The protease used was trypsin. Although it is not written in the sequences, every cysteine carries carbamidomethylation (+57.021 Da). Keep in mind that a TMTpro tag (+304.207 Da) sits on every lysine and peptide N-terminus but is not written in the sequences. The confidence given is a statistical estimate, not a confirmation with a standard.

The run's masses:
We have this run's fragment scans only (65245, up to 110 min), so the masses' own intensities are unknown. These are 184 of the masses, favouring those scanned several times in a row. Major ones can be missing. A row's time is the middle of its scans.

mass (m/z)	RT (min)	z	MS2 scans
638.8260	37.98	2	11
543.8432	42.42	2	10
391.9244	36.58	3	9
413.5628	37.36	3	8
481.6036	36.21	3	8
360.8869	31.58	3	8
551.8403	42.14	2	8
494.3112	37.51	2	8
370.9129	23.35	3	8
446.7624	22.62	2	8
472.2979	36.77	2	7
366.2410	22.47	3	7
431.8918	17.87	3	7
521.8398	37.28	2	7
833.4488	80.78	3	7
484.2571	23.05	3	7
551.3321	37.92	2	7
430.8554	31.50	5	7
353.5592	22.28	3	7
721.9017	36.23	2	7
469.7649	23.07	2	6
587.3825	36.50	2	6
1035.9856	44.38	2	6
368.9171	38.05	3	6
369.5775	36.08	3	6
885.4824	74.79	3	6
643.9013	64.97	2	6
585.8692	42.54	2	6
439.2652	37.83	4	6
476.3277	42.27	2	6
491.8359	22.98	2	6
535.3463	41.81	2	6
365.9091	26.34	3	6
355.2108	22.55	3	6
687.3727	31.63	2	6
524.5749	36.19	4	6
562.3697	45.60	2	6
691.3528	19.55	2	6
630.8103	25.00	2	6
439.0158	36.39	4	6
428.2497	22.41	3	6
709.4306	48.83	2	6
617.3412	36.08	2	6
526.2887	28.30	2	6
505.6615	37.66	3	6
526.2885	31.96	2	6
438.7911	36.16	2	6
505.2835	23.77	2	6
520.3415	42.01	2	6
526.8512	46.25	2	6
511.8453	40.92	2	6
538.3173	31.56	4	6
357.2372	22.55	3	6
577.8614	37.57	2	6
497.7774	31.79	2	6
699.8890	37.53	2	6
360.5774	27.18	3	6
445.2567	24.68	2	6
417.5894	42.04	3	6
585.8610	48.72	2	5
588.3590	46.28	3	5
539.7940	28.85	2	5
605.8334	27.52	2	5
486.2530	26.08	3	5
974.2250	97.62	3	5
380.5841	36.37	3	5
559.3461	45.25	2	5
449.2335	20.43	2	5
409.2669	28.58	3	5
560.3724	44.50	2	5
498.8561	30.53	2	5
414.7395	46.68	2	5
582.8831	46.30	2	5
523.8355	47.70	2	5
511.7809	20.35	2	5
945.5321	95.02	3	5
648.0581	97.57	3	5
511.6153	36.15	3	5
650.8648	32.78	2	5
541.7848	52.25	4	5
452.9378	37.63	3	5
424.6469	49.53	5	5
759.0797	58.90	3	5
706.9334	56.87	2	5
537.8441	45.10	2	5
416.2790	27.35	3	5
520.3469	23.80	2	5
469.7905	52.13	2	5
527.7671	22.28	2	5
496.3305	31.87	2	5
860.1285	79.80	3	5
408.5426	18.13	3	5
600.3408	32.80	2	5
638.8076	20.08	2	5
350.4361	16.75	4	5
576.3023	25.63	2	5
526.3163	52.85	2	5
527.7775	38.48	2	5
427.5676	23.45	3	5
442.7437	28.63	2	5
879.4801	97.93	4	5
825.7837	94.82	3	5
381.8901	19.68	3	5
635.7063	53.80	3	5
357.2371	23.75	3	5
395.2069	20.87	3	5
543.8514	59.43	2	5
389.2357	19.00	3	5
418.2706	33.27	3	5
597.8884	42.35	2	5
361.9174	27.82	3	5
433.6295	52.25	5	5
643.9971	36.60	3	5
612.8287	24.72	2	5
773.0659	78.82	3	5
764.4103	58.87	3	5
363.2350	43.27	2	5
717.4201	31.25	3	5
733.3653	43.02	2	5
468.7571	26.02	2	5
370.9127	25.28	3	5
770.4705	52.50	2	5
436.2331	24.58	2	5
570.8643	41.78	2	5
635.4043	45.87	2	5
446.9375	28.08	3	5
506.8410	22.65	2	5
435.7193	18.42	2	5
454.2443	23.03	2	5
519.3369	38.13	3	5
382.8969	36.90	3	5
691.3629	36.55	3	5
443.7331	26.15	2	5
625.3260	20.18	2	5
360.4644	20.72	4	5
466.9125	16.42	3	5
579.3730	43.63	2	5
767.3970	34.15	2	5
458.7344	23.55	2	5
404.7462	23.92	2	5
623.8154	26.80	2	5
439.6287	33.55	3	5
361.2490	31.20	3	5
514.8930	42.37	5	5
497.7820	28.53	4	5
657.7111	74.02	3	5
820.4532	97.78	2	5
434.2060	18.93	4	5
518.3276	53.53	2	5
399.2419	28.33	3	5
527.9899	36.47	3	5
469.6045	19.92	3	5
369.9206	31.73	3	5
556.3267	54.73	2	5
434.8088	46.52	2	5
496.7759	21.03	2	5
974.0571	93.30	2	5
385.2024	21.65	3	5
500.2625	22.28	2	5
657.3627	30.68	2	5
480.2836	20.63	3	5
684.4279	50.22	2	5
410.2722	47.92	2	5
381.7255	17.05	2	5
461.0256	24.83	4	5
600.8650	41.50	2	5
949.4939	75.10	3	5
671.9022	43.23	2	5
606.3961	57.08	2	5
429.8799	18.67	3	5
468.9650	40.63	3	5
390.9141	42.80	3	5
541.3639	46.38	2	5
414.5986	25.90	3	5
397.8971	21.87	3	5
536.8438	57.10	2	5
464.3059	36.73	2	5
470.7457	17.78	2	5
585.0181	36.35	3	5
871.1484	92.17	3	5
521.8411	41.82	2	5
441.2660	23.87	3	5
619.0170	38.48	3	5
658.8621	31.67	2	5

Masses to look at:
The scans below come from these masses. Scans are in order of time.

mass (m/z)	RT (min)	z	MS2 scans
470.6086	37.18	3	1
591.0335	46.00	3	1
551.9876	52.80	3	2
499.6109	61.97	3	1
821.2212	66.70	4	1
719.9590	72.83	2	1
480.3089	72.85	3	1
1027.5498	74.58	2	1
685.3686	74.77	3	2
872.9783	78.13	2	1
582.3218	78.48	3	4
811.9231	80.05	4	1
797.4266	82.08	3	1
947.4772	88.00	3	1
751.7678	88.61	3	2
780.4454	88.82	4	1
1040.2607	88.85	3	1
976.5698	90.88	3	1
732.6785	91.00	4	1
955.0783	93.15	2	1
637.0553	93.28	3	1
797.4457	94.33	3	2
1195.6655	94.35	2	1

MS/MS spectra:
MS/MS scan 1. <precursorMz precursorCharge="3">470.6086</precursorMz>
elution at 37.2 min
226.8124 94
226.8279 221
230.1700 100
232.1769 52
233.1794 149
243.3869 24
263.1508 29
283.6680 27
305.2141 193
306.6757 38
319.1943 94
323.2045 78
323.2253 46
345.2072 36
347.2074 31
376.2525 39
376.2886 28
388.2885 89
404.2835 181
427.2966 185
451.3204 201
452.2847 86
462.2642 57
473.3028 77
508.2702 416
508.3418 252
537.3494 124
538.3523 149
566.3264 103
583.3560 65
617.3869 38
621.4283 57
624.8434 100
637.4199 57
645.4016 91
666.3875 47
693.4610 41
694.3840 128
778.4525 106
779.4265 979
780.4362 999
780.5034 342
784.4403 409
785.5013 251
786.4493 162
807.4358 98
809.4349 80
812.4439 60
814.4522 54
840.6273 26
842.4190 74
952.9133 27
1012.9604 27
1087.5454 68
Sequence: FNQAHGK (prob. 90%)
Identified fragments: intact tag = 305.21 | y3²⁺ = 323.20 | y1 = 451.32 | b1 = 452.28 | y2 = 508.34 | b2 = 566.33 | y3 = 645.40 | a3 = 666.39 | b3 = 694.38

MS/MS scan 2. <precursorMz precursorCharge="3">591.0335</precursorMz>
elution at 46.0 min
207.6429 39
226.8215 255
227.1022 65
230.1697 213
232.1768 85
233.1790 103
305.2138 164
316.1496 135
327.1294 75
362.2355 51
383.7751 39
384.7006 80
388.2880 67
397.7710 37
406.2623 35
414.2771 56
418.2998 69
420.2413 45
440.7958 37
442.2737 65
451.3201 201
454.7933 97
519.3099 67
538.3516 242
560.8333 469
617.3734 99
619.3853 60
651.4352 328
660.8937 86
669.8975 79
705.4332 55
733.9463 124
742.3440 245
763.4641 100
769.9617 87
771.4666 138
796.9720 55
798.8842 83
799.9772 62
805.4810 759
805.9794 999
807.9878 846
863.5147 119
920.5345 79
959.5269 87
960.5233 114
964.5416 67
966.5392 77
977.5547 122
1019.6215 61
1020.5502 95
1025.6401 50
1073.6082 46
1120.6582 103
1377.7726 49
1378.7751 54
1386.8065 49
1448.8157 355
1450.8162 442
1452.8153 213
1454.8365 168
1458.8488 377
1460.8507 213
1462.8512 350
Sequence: GKGGPDLSK (prob. 99%)
Identified fragments: intact tag = 305.21 | int. DLS = 316.15 | int. GGPD = 327.13 | b1 = 362.24 | b2²⁺ = 397.77 | y1 = 451.32 | b4²⁺ = 454.79 | y2 = 538.35 | b6²⁺ = 560.83 | b7²⁺ = 617.37 | y3 = 651.44 | b8²⁺ = 660.89 | y8²⁺ = 705.43 | y5 = 863.51 | y6 = 920.53 | y7-NH3 = 960.52 | y7 = 977.55 | b6 = 1120.66

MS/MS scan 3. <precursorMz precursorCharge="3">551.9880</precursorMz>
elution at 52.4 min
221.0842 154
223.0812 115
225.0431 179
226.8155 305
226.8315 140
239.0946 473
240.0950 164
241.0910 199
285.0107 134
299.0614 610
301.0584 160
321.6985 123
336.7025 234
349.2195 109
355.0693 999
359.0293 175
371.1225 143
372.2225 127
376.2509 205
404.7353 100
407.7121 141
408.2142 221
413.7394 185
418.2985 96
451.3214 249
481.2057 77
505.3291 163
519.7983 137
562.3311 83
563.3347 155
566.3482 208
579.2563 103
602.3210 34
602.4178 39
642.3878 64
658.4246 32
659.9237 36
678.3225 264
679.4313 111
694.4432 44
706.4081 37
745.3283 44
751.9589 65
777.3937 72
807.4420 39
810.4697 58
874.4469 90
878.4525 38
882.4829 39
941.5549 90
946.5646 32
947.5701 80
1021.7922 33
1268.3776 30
Sequence: LSHTTMIDK (prob. 99%)
Identified fragments: b3²⁺ = 321.70 | b4²⁺ = 372.22 | b5-H2O²⁺ = 413.74 | b1 = 418.30 | y1 = 451.32 | b2 = 505.33 | y2 = 566.35 | b8²⁺ = 602.32 | b3 = 642.39 | y3 = 679.43 | y4 = 810.47

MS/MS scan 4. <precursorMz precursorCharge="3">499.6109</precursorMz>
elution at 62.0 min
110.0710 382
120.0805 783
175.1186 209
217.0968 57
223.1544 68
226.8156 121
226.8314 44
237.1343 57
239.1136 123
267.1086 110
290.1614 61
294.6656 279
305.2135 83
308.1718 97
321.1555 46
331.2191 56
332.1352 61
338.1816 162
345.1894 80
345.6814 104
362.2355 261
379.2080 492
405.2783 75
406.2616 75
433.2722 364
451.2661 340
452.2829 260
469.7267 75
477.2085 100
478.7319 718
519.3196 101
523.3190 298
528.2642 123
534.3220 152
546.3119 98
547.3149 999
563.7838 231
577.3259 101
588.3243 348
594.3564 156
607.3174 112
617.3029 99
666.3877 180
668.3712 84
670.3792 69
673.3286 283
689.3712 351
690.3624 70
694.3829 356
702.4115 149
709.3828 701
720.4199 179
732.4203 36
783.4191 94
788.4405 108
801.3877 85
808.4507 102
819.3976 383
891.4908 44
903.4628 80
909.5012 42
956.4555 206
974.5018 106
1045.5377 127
Sequence: FAADVTHIYR (prob. 99%)
Identified fragments: immonium H = 110.07 | immonium F = 120.08 | y1 = 175.12 | int. TH = 239.11 | y4²⁺ = 294.67 | intact tag = 305.21 | y2-NH3 = 321.16 | y2 = 338.18 | y5²⁺ = 345.19 | y3 = 451.27 | b1 = 452.28 | b2 = 523.32 | y4 = 588.32 | b3 = 594.36 | y5 = 689.37 | b4 = 709.38 | y6 = 788.44 | b5 = 808.45 | b6-H2O = 891.49 | y7 = 903.46 | b6 = 909.50 | y8 = 974.50 | y9 = 1045.54

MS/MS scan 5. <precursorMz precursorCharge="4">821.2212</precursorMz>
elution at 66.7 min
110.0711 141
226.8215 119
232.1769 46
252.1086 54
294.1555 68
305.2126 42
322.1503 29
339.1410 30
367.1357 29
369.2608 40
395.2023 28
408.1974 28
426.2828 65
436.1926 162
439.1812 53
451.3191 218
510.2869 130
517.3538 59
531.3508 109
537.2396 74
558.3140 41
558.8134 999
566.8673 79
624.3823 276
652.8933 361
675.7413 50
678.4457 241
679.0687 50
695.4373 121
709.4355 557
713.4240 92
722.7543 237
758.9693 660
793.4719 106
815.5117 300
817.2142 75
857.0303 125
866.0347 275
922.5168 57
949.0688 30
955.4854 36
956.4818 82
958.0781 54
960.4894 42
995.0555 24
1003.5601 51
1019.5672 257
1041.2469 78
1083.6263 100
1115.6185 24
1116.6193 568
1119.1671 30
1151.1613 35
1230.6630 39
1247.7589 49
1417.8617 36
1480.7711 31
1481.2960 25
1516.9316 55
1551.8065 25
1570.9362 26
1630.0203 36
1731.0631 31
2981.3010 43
Sequence: KGGPLADGIVITPSHNPPEDGGIK (prob. 99%)
Identified fragments: immonium H = 110.07 | int. HN = 252.11 | intact tag = 305.21 | int. PSH = 322.15 | int. SHN = 339.14 | b1²⁺ = 369.26 | b3²⁺ = 426.28 | int. PSHN = 436.19 | int. PPED = 439.18 | y1 = 451.32 | y7²⁺ = 510.29 | b5²⁺ = 531.35 | y8²⁺ = 558.81 | b6²⁺ = 566.87 | b7²⁺ = 624.38 | b8²⁺ = 652.89 | y4 = 678.45 | b9²⁺ = 709.44 | b16³⁺ = 722.75 | b10²⁺ = 758.97 | y5 = 793.47 | b11²⁺ = 815.51 | b12-H2O²⁺ = 857.03 | b12²⁺ = 866.03 | y6 = 922.52 | b14-H2O²⁺ = 949.07 | b14²⁺ = 958.08 | y7 = 1019.57 | b16²⁺ = 1083.63 | y8 = 1116.62 | y9 = 1230.66 | b7 = 1247.76 | b9 = 1417.86 | b10 = 1516.93 | y12 = 1551.81 | b11 = 1630.02 | b12 = 1731.06

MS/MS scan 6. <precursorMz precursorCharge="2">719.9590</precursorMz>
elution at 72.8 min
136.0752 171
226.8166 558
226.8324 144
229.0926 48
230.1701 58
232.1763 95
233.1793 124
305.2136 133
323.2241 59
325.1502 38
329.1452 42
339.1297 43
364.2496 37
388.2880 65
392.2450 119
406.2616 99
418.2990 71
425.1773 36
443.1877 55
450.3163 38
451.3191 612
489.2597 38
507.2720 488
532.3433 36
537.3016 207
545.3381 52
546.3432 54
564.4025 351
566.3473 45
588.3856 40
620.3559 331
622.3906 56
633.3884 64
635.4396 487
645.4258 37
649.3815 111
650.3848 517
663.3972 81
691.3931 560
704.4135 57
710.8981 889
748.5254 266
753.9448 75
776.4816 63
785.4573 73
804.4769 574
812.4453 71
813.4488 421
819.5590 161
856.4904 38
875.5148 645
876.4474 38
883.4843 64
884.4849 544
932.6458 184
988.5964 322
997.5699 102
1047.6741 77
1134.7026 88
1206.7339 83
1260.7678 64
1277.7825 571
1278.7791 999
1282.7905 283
Sequence: SDLALALK (prob. 99%)
Identified fragments: intact tag = 305.21 | a1 = 364.25 | b1 = 392.25 | y1 = 451.32 | b2-H2O = 489.26 | b2 = 507.27 | y2 = 564.40 | b3 = 620.36 | y3 = 635.44 | a4 = 663.40 | b4 = 691.39 | y4 = 748.53 | a5 = 776.48 | b5 = 804.48 | y5 = 819.56 | b6 = 875.51 | y6 = 932.65 | b7 = 988.60 | y7 = 1047.67

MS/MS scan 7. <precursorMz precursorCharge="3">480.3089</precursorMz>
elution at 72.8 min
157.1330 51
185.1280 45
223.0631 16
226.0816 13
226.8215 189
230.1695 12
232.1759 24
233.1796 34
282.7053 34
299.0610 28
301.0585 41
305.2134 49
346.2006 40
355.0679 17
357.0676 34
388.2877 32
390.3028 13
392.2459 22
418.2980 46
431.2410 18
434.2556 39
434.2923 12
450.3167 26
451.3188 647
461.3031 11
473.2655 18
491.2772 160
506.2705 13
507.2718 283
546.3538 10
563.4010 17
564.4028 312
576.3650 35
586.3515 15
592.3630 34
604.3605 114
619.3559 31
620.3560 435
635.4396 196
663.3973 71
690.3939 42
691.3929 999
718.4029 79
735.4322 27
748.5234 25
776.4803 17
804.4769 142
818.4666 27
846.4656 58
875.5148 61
The same neutral mass as scan 6, at another charge and at about the same time. Shared peaks include scan 6's b3, b4, b5, b6, y1, y2, y3 and y4.
Sequence: SDLALALK (prob. 98%)
Identified fragments: int. LA-CO = 157.13 | int. LA = 185.13 | y2²⁺ = 282.71 | intact tag = 305.21 | b1 = 392.25 | y1-NH3 = 434.29 | y1 = 451.32 | b2 = 507.27 | y2 = 564.40 | a3 = 592.36 | b3 = 620.36 | y3 = 635.44 | a4 = 663.40 | b4 = 691.39 | y4 = 748.52 | a5 = 776.48 | b5 = 804.48 | b6 = 875.51

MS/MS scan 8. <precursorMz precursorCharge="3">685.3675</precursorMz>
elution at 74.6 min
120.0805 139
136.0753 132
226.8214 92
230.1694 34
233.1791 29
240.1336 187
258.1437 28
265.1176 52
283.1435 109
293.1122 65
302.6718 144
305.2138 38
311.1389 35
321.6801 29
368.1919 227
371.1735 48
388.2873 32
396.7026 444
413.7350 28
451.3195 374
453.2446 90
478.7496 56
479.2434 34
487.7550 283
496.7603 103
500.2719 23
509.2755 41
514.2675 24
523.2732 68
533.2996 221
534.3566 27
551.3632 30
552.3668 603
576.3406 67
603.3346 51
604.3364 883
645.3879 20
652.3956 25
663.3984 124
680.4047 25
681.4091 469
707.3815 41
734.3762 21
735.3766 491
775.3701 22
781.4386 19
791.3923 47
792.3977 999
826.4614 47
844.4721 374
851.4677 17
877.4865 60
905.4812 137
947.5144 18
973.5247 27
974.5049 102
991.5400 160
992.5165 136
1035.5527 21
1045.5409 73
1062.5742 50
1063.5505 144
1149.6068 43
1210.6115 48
Sequence: GGNAMGLSAFYETK (prob. 99%)
Identified fragments: immonium F = 120.08 | immonium Y = 136.08 | int. GLS-H2O = 240.13 | int. GLS = 258.14 | int. YE-CO = 265.12 | int. FY-CO = 283.14 | int. YE = 293.11 | intact tag = 305.21 | int. FY = 311.14 | y4-H2O²⁺ = 413.74 | y1 = 451.32 | b3 = 533.30 | y2-H2O = 534.36 | y2 = 552.37 | a4 = 576.34 | b4 = 604.34 | y3-H2O = 663.40 | y3 = 681.41 | a5 = 707.38 | b5 = 735.38 | b6-NH3 = 775.37 | b6 = 792.40 | y4-H2O = 826.46 | y4 = 844.47 | a7 = 877.49 | b7 = 905.48 | y5-H2O = 973.52 | b8-H2O = 974.50 | y5 = 991.54 | b8 = 992.52 | a9 = 1035.55 | b9-H2O = 1045.54 | y6 = 1062.57 | b9 = 1063.55 | y7 = 1149.61 | b10 = 1210.61

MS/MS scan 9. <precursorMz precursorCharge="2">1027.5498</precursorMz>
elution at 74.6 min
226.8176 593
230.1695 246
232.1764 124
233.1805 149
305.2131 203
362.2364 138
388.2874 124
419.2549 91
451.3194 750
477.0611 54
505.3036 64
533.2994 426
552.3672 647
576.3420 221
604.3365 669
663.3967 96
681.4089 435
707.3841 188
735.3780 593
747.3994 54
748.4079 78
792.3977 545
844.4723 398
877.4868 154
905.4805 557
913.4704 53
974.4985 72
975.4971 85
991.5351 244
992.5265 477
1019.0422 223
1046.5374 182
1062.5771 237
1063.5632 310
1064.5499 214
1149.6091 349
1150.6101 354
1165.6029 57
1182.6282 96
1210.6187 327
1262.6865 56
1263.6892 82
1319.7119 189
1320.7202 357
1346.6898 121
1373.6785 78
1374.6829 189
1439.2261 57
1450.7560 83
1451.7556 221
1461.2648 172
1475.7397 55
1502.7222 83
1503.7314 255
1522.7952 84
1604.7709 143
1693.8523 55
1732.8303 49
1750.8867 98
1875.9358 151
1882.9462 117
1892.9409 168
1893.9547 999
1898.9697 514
The same neutral mass as scan 8, in a different charge state and at about the same time. The peaks in common include scan 8's b10, y1, y2, y3, y4, y5, y6 and y7.
Sequence: GGNAMGLSAFYETK (prob. 99%)
Identified fragments: intact tag = 305.21 | b1 = 362.24 | b2 = 419.25 | y1 = 451.32 | a3 = 505.30 | b3 = 533.30 | y2 = 552.37 | a4 = 576.34 | b4 = 604.34 | y3-H2O = 663.40 | y3 = 681.41 | a5 = 707.38 | b5 = 735.38 | b6 = 792.40 | y4 = 844.47 | a7 = 877.49 | b7 = 905.48 | b8-H2O = 974.50 | b8-H2O M+1 = 975.50 | y5 = 991.54 | y6 = 1062.58 | y7 = 1149.61 | y7 M+1 = 1150.61 | a10 = 1182.63 | b10 = 1210.62 | y8 = 1262.69 | y8 M+1 = 1263.69 | y9 = 1319.71 | b11 = 1373.68 | y10 = 1450.76 | b12 = 1502.72

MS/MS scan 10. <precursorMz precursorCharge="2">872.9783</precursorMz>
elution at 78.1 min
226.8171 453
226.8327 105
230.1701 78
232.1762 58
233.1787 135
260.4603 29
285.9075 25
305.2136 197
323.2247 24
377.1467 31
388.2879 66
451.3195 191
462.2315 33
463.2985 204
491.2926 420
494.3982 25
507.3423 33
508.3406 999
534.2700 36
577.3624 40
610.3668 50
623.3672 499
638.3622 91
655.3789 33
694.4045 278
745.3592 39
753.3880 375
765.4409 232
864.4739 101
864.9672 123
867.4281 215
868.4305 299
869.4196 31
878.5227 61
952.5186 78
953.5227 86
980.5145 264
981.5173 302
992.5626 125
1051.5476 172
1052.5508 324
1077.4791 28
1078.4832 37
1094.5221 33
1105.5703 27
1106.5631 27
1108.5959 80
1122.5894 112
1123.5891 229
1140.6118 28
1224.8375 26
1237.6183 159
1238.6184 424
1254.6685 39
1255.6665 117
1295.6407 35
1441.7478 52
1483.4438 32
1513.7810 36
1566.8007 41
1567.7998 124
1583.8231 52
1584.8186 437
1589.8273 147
Sequence: WFDNLAAN(deam)GK (prob. 99%)
Identified fragments: intact tag = 305.21 | int. FDN = 377.15 | y1 = 451.32 | a1 = 463.30 | b1 = 491.29 | y2 = 508.34 | a2 = 610.37 | y3 = 623.37 | b2 = 638.36 | y4 = 694.40 | b3 = 753.39 | y5 = 765.44 | b4 = 867.43 | y6 = 878.52 | a5 = 952.52 | a5 M+1 = 953.52 | b5 = 980.51 | b5 M+1 = 981.52 | y7 = 992.56 | b6 = 1051.55 | b7-NH3 = 1105.57 | b7 = 1122.59 | b8 = 1237.62 | y9 = 1254.67

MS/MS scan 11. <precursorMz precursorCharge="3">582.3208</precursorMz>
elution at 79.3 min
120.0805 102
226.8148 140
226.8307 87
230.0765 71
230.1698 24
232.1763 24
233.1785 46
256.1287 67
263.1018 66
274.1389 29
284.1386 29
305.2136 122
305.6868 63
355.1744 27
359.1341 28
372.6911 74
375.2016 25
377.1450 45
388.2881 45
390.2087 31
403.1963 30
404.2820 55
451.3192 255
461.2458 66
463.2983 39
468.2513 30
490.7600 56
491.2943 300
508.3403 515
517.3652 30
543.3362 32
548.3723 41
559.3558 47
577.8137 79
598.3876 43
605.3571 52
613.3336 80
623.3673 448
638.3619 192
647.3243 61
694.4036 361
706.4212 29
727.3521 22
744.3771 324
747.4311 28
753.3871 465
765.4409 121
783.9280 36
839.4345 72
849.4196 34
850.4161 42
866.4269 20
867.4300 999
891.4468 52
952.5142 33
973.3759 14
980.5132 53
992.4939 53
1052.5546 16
The same neutral mass as scan 10, in a different charge state. Shared peaks include that scan's b3, b4, b5, y1, y2, y3, y4 and y5.
Sequence: WFDNLAAN(deam)GK (prob. 99%)
Identified fragments: immonium F = 120.08 | int. DN = 230.08 | int. FD = 263.10 | intact tag = 305.21 | int. FDN = 377.15 | y1 = 451.32 | a1 = 463.30 | b1 = 491.29 | y2 = 508.34 | y3-H2O = 605.36 | y3 = 623.37 | b2 = 638.36 | y4 = 694.40 | b3 = 753.39 | y5 = 765.44 | a4 = 839.43 | b4-H2O = 849.42 | b4 = 867.43 | a5 = 952.51 | b5 = 980.51

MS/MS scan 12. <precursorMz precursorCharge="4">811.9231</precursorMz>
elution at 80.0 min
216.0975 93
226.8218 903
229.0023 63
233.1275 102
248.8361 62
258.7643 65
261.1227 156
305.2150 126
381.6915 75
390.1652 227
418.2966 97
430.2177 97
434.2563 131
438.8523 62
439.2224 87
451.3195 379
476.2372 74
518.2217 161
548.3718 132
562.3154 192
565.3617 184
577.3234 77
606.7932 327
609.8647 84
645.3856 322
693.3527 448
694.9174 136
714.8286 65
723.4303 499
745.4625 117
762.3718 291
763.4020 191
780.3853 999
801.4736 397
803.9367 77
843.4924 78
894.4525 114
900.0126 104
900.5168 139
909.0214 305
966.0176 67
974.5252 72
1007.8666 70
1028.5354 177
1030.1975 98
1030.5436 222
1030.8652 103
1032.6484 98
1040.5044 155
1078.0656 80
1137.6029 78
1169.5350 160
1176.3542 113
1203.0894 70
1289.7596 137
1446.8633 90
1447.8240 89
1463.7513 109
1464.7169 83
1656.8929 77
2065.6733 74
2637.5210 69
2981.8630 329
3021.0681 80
Sequence: EAGMSPYEQMNTGVGVAWSQLRPK (prob. 99%)
Identified fragments: int. NT = 216.10 | int. PY-CO = 233.13 | int. PY = 261.12 | intact tag = 305.22 | int. PYE = 390.17 | b1 = 434.26 | y1 = 451.32 | int. PYEQ = 518.22 | y2 = 548.37 | b3 = 562.32 | y7²⁺ = 609.86 | y8²⁺ = 645.39 | b4 = 693.35 | y9²⁺ = 694.92 | y10²⁺ = 723.43 | b5-H2O = 762.37 | b5 = 780.39 | y12²⁺ = 801.47 | y13-NH3²⁺ = 843.49 | y14-H2O²⁺ = 900.01 | y14-NH3²⁺ = 900.52 | y14²⁺ = 909.02 | y15-NH3²⁺ = 966.02 | y6 = 1032.65 | b7 = 1040.50 | b8 = 1169.54 | y8 = 1289.76

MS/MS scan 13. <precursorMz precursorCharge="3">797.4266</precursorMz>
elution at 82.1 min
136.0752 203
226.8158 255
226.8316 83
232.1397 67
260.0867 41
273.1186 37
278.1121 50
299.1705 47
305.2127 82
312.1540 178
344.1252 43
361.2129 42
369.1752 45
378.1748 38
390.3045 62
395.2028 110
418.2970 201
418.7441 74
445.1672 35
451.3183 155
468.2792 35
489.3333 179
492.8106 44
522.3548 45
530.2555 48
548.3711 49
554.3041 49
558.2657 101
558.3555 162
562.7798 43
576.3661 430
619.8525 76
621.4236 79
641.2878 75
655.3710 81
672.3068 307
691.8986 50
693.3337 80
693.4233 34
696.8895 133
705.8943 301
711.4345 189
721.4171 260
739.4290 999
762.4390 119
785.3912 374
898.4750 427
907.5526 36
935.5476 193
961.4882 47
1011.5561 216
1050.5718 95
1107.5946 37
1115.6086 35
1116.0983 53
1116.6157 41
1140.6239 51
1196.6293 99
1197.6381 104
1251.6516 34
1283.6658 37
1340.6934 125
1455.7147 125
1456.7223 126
Sequence: IASYPVDGSGQLLINYYGR (prob. 99%)
Identified fragments: immonium Y = 136.08 | y2 = 232.14 | int. DGS = 260.09 | int. SGQ = 273.12 | int. NY = 278.11 | int. GQL = 299.17 | intact tag = 305.21 | int. PVD = 312.15 | int. PVDG = 369.18 | y3-NH3 = 378.17 | a1 = 390.30 | y3 = 395.20 | b1 = 418.30 | b2 = 489.33 | a3 = 548.37 | y4 = 558.27 | b3-H2O = 558.36 | b3 = 576.37 | y5 = 672.31 | a4 = 711.43 | b4-H2O = 721.42 | b4 = 739.43 | y6 = 785.39 | y7 = 898.48 | a6 = 907.55 | b6 = 935.55 | y8 = 1011.56 | b7 = 1050.57 | b8 = 1107.59 | y10 = 1196.63 | y10 M+1 = 1197.64 | b10 = 1251.65 | y11 = 1283.67 | y12 = 1340.69 | y13 = 1455.71 | y13 M+1 = 1456.72

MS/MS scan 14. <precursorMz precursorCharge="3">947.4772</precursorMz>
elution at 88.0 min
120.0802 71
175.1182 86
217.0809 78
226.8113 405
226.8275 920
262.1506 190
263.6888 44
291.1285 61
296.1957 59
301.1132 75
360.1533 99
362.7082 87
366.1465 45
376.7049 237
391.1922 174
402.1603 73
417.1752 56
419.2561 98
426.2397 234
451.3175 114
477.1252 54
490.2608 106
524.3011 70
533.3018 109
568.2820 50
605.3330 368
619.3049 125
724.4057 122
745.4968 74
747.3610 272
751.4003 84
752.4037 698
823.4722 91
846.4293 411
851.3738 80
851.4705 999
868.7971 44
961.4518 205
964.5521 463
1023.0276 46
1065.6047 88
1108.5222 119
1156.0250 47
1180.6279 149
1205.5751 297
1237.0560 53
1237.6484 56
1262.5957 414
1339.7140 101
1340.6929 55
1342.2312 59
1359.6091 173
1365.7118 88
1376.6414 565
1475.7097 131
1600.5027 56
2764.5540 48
Sequence: NWFVLTDGQVNGPFDVQEVESR (prob. 99%)
Identified fragments: immonium F = 120.08 | y1 = 175.12 | int. TD = 217.08 | y2 = 262.15 | int. DGQ = 301.11 | int. PFD = 360.15 | y3 = 391.19 | int. TDGQ = 402.16 | int. GPFD = 417.18 | b1 = 419.26 | y4 = 490.26 | b2 = 605.33 | y5 = 619.30 | a3 = 724.41 | y6 = 747.36 | b3 = 752.40 | a4 = 823.47 | y7 = 846.43 | b4 = 851.47 | y8 = 961.45 | b5 = 964.55 | b6 = 1065.60 | y9 = 1108.52 | b7 = 1180.63 | y10 = 1205.58 | b8 = 1237.65 | y11 = 1262.60 | y12-NH3 = 1359.61 | b9 = 1365.71 | y12 = 1376.64 | y13 = 1475.71

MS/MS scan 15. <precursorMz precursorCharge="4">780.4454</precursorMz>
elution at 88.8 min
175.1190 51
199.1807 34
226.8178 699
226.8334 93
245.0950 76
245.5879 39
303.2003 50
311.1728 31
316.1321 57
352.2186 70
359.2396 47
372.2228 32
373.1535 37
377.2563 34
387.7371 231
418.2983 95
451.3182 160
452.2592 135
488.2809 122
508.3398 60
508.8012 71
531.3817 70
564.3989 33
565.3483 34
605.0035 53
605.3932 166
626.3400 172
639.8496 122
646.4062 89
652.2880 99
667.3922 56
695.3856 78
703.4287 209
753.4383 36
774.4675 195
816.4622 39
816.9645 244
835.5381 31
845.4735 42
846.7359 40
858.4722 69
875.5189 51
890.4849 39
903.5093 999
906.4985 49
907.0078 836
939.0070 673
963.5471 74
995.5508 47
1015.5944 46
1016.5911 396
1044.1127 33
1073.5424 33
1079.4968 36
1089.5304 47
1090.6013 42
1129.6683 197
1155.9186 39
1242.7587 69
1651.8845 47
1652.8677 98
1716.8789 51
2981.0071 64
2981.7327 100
Sequence: IIDGAELLIPM(ox)AGLINKEDELAR (prob. 99%)
Identified fragments: y1 = 175.12 | int. PM(ox) = 245.10 | int. PM(ox)A = 316.13 | y3 = 359.24 | int. PM(ox)AG = 373.15 | b1 = 418.30 | y4 = 488.28 | b2 = 531.38 | y14³⁺ = 626.34 | y8²⁺ = 639.85 | b3 = 646.41 | b4 = 703.43 | b5 = 774.47 | y12²⁺ = 816.96 | a6 = 875.52 | y13²⁺ = 890.48 | b6 = 903.51 | y14-CH4SO²⁺ = 907.01 | y14²⁺ = 939.01 | y15-CH4SO²⁺ = 963.55 | y15²⁺ = 995.55 | b7 = 1016.59 | b8 = 1129.67 | b9 = 1242.76

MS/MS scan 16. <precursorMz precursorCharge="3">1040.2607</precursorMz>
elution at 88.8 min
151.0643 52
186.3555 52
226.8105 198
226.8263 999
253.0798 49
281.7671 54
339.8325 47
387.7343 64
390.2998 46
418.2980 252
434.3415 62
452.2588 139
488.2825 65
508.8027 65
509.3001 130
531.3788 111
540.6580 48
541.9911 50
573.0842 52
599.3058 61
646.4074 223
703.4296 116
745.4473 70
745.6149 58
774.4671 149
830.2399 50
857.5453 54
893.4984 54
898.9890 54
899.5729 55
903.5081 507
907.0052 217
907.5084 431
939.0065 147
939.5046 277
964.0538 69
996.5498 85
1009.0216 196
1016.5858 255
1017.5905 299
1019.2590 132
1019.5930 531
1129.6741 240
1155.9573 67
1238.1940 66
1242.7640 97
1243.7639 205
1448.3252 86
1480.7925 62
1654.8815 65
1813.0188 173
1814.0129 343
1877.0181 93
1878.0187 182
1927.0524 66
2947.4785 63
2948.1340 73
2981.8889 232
Same neutral mass as scan 15, at another charge and at about the same time. Shared peaks include that scan's b4, b5, b6, b7, b8, b9, y4 and y14²⁺.
Sequence: IIDGAELLIPM(ox)AGLINKEDELAR (prob. 90%)
Identified fragments: a1 = 390.30 | b1 = 418.30 | y4 = 488.28 | b2 = 531.38 | b3 = 646.41 | b4 = 703.43 | b5 = 774.47 | b6 = 903.51 | y14-CH4SO²⁺ = 907.01 | y14-CH4SO²⁺ M+1 = 907.51 | y14²⁺ = 939.01 | y14²⁺ M+1 = 939.50 | b7 = 1016.59 | b7 M+1 = 1017.59 | b8 = 1129.67 | b9 = 1242.76 | y14-CH4SO = 1813.02 | y14-CH4SO M+1 = 1814.01 | y14 = 1877.02 | y14 M+1 = 1878.02

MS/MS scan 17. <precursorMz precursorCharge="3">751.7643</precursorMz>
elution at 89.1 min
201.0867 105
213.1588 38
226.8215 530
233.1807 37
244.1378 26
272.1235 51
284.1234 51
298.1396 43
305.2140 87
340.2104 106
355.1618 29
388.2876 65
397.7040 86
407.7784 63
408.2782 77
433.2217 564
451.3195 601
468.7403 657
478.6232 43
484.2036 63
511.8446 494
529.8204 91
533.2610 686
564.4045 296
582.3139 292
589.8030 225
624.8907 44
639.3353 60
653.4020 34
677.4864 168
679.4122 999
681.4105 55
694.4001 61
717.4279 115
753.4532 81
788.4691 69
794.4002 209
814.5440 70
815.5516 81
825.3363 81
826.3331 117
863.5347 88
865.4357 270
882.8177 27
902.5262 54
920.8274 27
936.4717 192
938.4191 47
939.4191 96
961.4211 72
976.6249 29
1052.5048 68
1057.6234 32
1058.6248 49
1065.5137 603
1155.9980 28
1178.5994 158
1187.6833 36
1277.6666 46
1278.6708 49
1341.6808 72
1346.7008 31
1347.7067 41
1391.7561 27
Sequence: NYPDAAELVLLAPMK (prob. 99%)
Identified fragments: int. AAE = 272.12 | int. PDA = 284.12 | intact tag = 305.21 | y3²⁺ = 340.21 | int. PDAA = 355.16 | y1 = 451.32 | int. PDAAE = 484.20 | b2 = 582.31 | y3 = 679.41 | b4 = 794.40 | y5 = 863.53 | b5 = 865.44 | b6 = 936.47 | y6 = 976.62 | b7 = 1065.51 | b8 = 1178.60 | b9 = 1277.67 | b9 M+1 = 1278.67

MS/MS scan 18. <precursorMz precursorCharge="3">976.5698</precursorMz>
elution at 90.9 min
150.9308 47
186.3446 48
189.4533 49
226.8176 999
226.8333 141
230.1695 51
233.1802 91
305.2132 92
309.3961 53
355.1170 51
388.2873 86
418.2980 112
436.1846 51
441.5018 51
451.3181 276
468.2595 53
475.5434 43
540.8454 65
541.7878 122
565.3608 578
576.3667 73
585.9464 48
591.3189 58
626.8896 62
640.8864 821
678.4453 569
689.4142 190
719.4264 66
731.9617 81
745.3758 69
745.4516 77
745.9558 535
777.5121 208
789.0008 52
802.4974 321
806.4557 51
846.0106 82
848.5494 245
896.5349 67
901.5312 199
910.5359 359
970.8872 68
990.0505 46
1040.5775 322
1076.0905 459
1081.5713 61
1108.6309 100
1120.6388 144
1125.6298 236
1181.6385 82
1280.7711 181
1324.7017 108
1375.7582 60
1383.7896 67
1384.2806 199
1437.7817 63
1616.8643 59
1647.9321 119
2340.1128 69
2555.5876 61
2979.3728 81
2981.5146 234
Sequence: LTEKAEPLISEMEAVINK (prob. 99%)
Identified fragments: intact tag = 305.21 | b1 = 418.30 | y1 = 451.32 | b4²⁺ = 540.85 | y2 = 565.36 | b5²⁺ = 576.37 | b6²⁺ = 640.89 | y3 = 678.45 | b7²⁺ = 689.41 | b8²⁺ = 745.96 | y4 = 777.51 | b9²⁺ = 802.50 | b10²⁺ = 846.01 | y5 = 848.55 | b11-H2O²⁺ = 901.53 | b11²⁺ = 910.54 | precursor-NH3³⁺ = 970.89 | b13²⁺ = 1040.58 | b14²⁺ = 1076.09 | y7 = 1108.63 | b15²⁺ = 1125.63 | b6 = 1280.77 | y9 = 1324.70 | y10 = 1437.78 | y12 = 1647.93

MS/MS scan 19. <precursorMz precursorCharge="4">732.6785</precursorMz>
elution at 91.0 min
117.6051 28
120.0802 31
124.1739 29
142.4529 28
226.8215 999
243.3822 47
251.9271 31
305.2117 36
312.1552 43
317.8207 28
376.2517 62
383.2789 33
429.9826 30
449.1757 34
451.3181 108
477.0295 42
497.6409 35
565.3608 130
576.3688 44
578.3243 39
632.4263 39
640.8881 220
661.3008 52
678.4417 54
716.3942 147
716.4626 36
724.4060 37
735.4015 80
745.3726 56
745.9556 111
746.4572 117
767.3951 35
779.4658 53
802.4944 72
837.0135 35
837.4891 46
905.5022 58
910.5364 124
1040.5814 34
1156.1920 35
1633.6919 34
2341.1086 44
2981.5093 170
The same neutral mass as scan 18, in a different charge state and at about the same time. The peaks in common include that scan's b6²⁺, b8²⁺, b9²⁺, b11²⁺, b13²⁺, y1, y2 and y3.
Sequence: LTEKAEPLISEMEAVINK (prob. 99%)
Identified fragments: intact tag = 305.21 | y1 = 451.32 | y2 = 565.36 | b5²⁺ = 576.37 | b6²⁺ = 640.89 | y3 = 678.44 | b8²⁺ = 745.96 | b8²⁺ M+1 = 746.46 | b9²⁺ = 802.49 | b10-H2O²⁺ = 837.01 | b11²⁺ = 910.54 | b13²⁺ = 1040.58

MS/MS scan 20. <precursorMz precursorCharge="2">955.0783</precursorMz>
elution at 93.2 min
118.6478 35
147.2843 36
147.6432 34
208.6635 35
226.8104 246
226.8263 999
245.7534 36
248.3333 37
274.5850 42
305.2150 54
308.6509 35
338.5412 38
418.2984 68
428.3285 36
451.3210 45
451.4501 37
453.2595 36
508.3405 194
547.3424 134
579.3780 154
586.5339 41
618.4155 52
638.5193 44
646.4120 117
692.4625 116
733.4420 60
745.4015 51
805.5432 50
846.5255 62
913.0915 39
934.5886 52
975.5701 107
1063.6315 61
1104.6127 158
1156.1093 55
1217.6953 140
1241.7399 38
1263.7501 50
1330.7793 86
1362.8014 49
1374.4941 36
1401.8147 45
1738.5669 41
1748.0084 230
Sequence: LEVSLEELLAGK (prob. 99%)
Identified fragments: intact tag = 305.22 | b1 = 418.30 | y1 = 451.32 | y2 = 508.34 | b2 = 547.34 | y3 = 579.38 | a3 = 618.42 | b3 = 646.41 | y4 = 692.46 | b4 = 733.44 | y5 = 805.54 | b5 = 846.53 | y6 = 934.59 | b6 = 975.57 | y7 = 1063.63 | b7 = 1104.61 | b8 = 1217.70 | y9 = 1263.75 | b9 = 1330.78 | b10 = 1401.81

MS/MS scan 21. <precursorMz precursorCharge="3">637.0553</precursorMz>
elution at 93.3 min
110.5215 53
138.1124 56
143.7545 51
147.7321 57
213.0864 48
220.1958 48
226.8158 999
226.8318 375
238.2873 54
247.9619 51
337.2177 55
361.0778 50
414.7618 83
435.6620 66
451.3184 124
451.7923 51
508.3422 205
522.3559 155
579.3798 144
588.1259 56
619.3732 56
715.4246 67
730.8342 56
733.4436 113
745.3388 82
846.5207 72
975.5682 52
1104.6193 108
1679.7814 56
Same neutral mass as scan 20, in a different charge state and at about the same time. The peaks in common include that scan's b4, b5, b6, b7, y1, y2 and y3.
Sequence: LEVSLEELLAGK (prob. 99%)
Identified fragments: y1 = 451.32 | y2 = 508.34 | y3 = 579.38 | b4-H2O = 715.42 | b4 = 733.44 | b5 = 846.52 | b6 = 975.57 | b7 = 1104.62

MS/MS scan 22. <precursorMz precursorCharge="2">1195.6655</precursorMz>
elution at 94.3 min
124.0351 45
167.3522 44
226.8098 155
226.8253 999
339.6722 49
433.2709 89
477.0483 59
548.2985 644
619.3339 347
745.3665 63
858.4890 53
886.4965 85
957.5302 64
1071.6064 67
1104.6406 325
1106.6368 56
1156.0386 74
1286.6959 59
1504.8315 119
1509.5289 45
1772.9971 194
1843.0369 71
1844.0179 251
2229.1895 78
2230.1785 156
Sequence: GADAPGIALTDGEILSGIFLR (prob. 90%)
Identified fragments: b2 = 433.27 | b3 = 548.30 | b4 = 619.33 | b7 = 886.50 | b8 = 957.53 | y10 = 1104.64 | b11 = 1286.70 | y14 = 1504.83 | y18 = 1843.04

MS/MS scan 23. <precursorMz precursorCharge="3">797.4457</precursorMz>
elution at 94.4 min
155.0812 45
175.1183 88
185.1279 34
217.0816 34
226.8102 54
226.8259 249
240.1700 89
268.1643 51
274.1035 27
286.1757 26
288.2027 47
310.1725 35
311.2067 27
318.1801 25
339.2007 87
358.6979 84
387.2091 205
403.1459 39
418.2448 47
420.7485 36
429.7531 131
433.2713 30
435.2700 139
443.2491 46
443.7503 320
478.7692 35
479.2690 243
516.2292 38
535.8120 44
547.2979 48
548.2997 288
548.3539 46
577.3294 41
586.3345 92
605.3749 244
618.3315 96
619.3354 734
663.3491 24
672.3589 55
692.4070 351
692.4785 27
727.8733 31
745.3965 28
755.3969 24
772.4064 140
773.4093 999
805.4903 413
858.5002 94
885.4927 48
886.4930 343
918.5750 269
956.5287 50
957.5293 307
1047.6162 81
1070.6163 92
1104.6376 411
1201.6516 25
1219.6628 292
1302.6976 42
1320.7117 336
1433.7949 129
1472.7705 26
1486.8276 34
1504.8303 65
Same neutral mass as scan 22, in a different charge state and at about the same time. The peaks in common include scan 22's b2, b3, b4, b7, b8, y10 and y14.
Sequence: GADAPGIALTDGEILSGIFLR (prob. 99%)
Identified fragments: int. PG = 155.08 | y1 = 175.12 | int. IA = 185.13 | int. TD = 217.08 | int. PGI = 268.16 | int. TDG = 274.10 | int. ALT = 286.18 | y2 = 288.20 | int. GIF = 318.18 | int. APGI = 339.20 | int. TDGE = 403.15 | y3-NH3 = 418.24 | b2 = 433.27 | y3 = 435.27 | int. EILS = 443.25 | b3 = 548.30 | y4 = 548.35 | y5 = 605.37 | b4 = 619.34 | y6 = 692.41 | b6-H2O = 755.40 | b6 = 773.41 | y7 = 805.49 | a7 = 858.50 | b7 = 886.49 | y8 = 918.58 | b8 = 957.53 | y9 = 1047.62 | b9 = 1070.62 | y10 = 1104.64 | y11-H2O = 1201.65 | y11 = 1219.66 | y12-H2O = 1302.70 | y12 = 1320.71 | y13 = 1433.79 | y14-H2O = 1486.83 | y14 = 1504.83

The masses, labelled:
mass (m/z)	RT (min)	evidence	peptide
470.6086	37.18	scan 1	FNQAHGK
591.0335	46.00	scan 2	GKGGPDLSK
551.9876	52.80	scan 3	LSHTTMIDK
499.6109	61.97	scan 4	FAADVTHIYR
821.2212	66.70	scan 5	KGGPLADGIVITPSHNPPEDGGIK
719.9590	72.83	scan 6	SDLALALK
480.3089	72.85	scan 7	SDLALALK
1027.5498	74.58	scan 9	GGNAMGLSAFYETK
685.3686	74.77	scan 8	GGNAMGLSAFYETK
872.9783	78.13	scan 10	WFDNLAAN(deam)GK
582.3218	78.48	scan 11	WFDNLAAN(deam)GK
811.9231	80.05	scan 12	EAGMSPYEQMNTGVGVAWSQLRPK
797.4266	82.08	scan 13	IASYPVDGSGQLLINYYGR
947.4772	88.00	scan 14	NWFVLTDGQVNGPFDVQEVESR
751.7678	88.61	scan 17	NYPDAAELVLLAPMK
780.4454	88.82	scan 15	IIDGAELLIPM(ox)AGLINKEDELAR
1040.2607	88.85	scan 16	IIDGAELLIPM(ox)AGLINKEDELAR
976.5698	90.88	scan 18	LTEKAEPLISEMEAVINK
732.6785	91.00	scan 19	LTEKAEPLISEMEAVINK
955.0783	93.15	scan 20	LEVSLEELLAGK
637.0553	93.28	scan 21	LEVSLEELLAGK
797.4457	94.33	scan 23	GADAPGIALTDGEILSGIFLR
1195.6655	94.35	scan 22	GADAPGIALTDGEILSGIFLR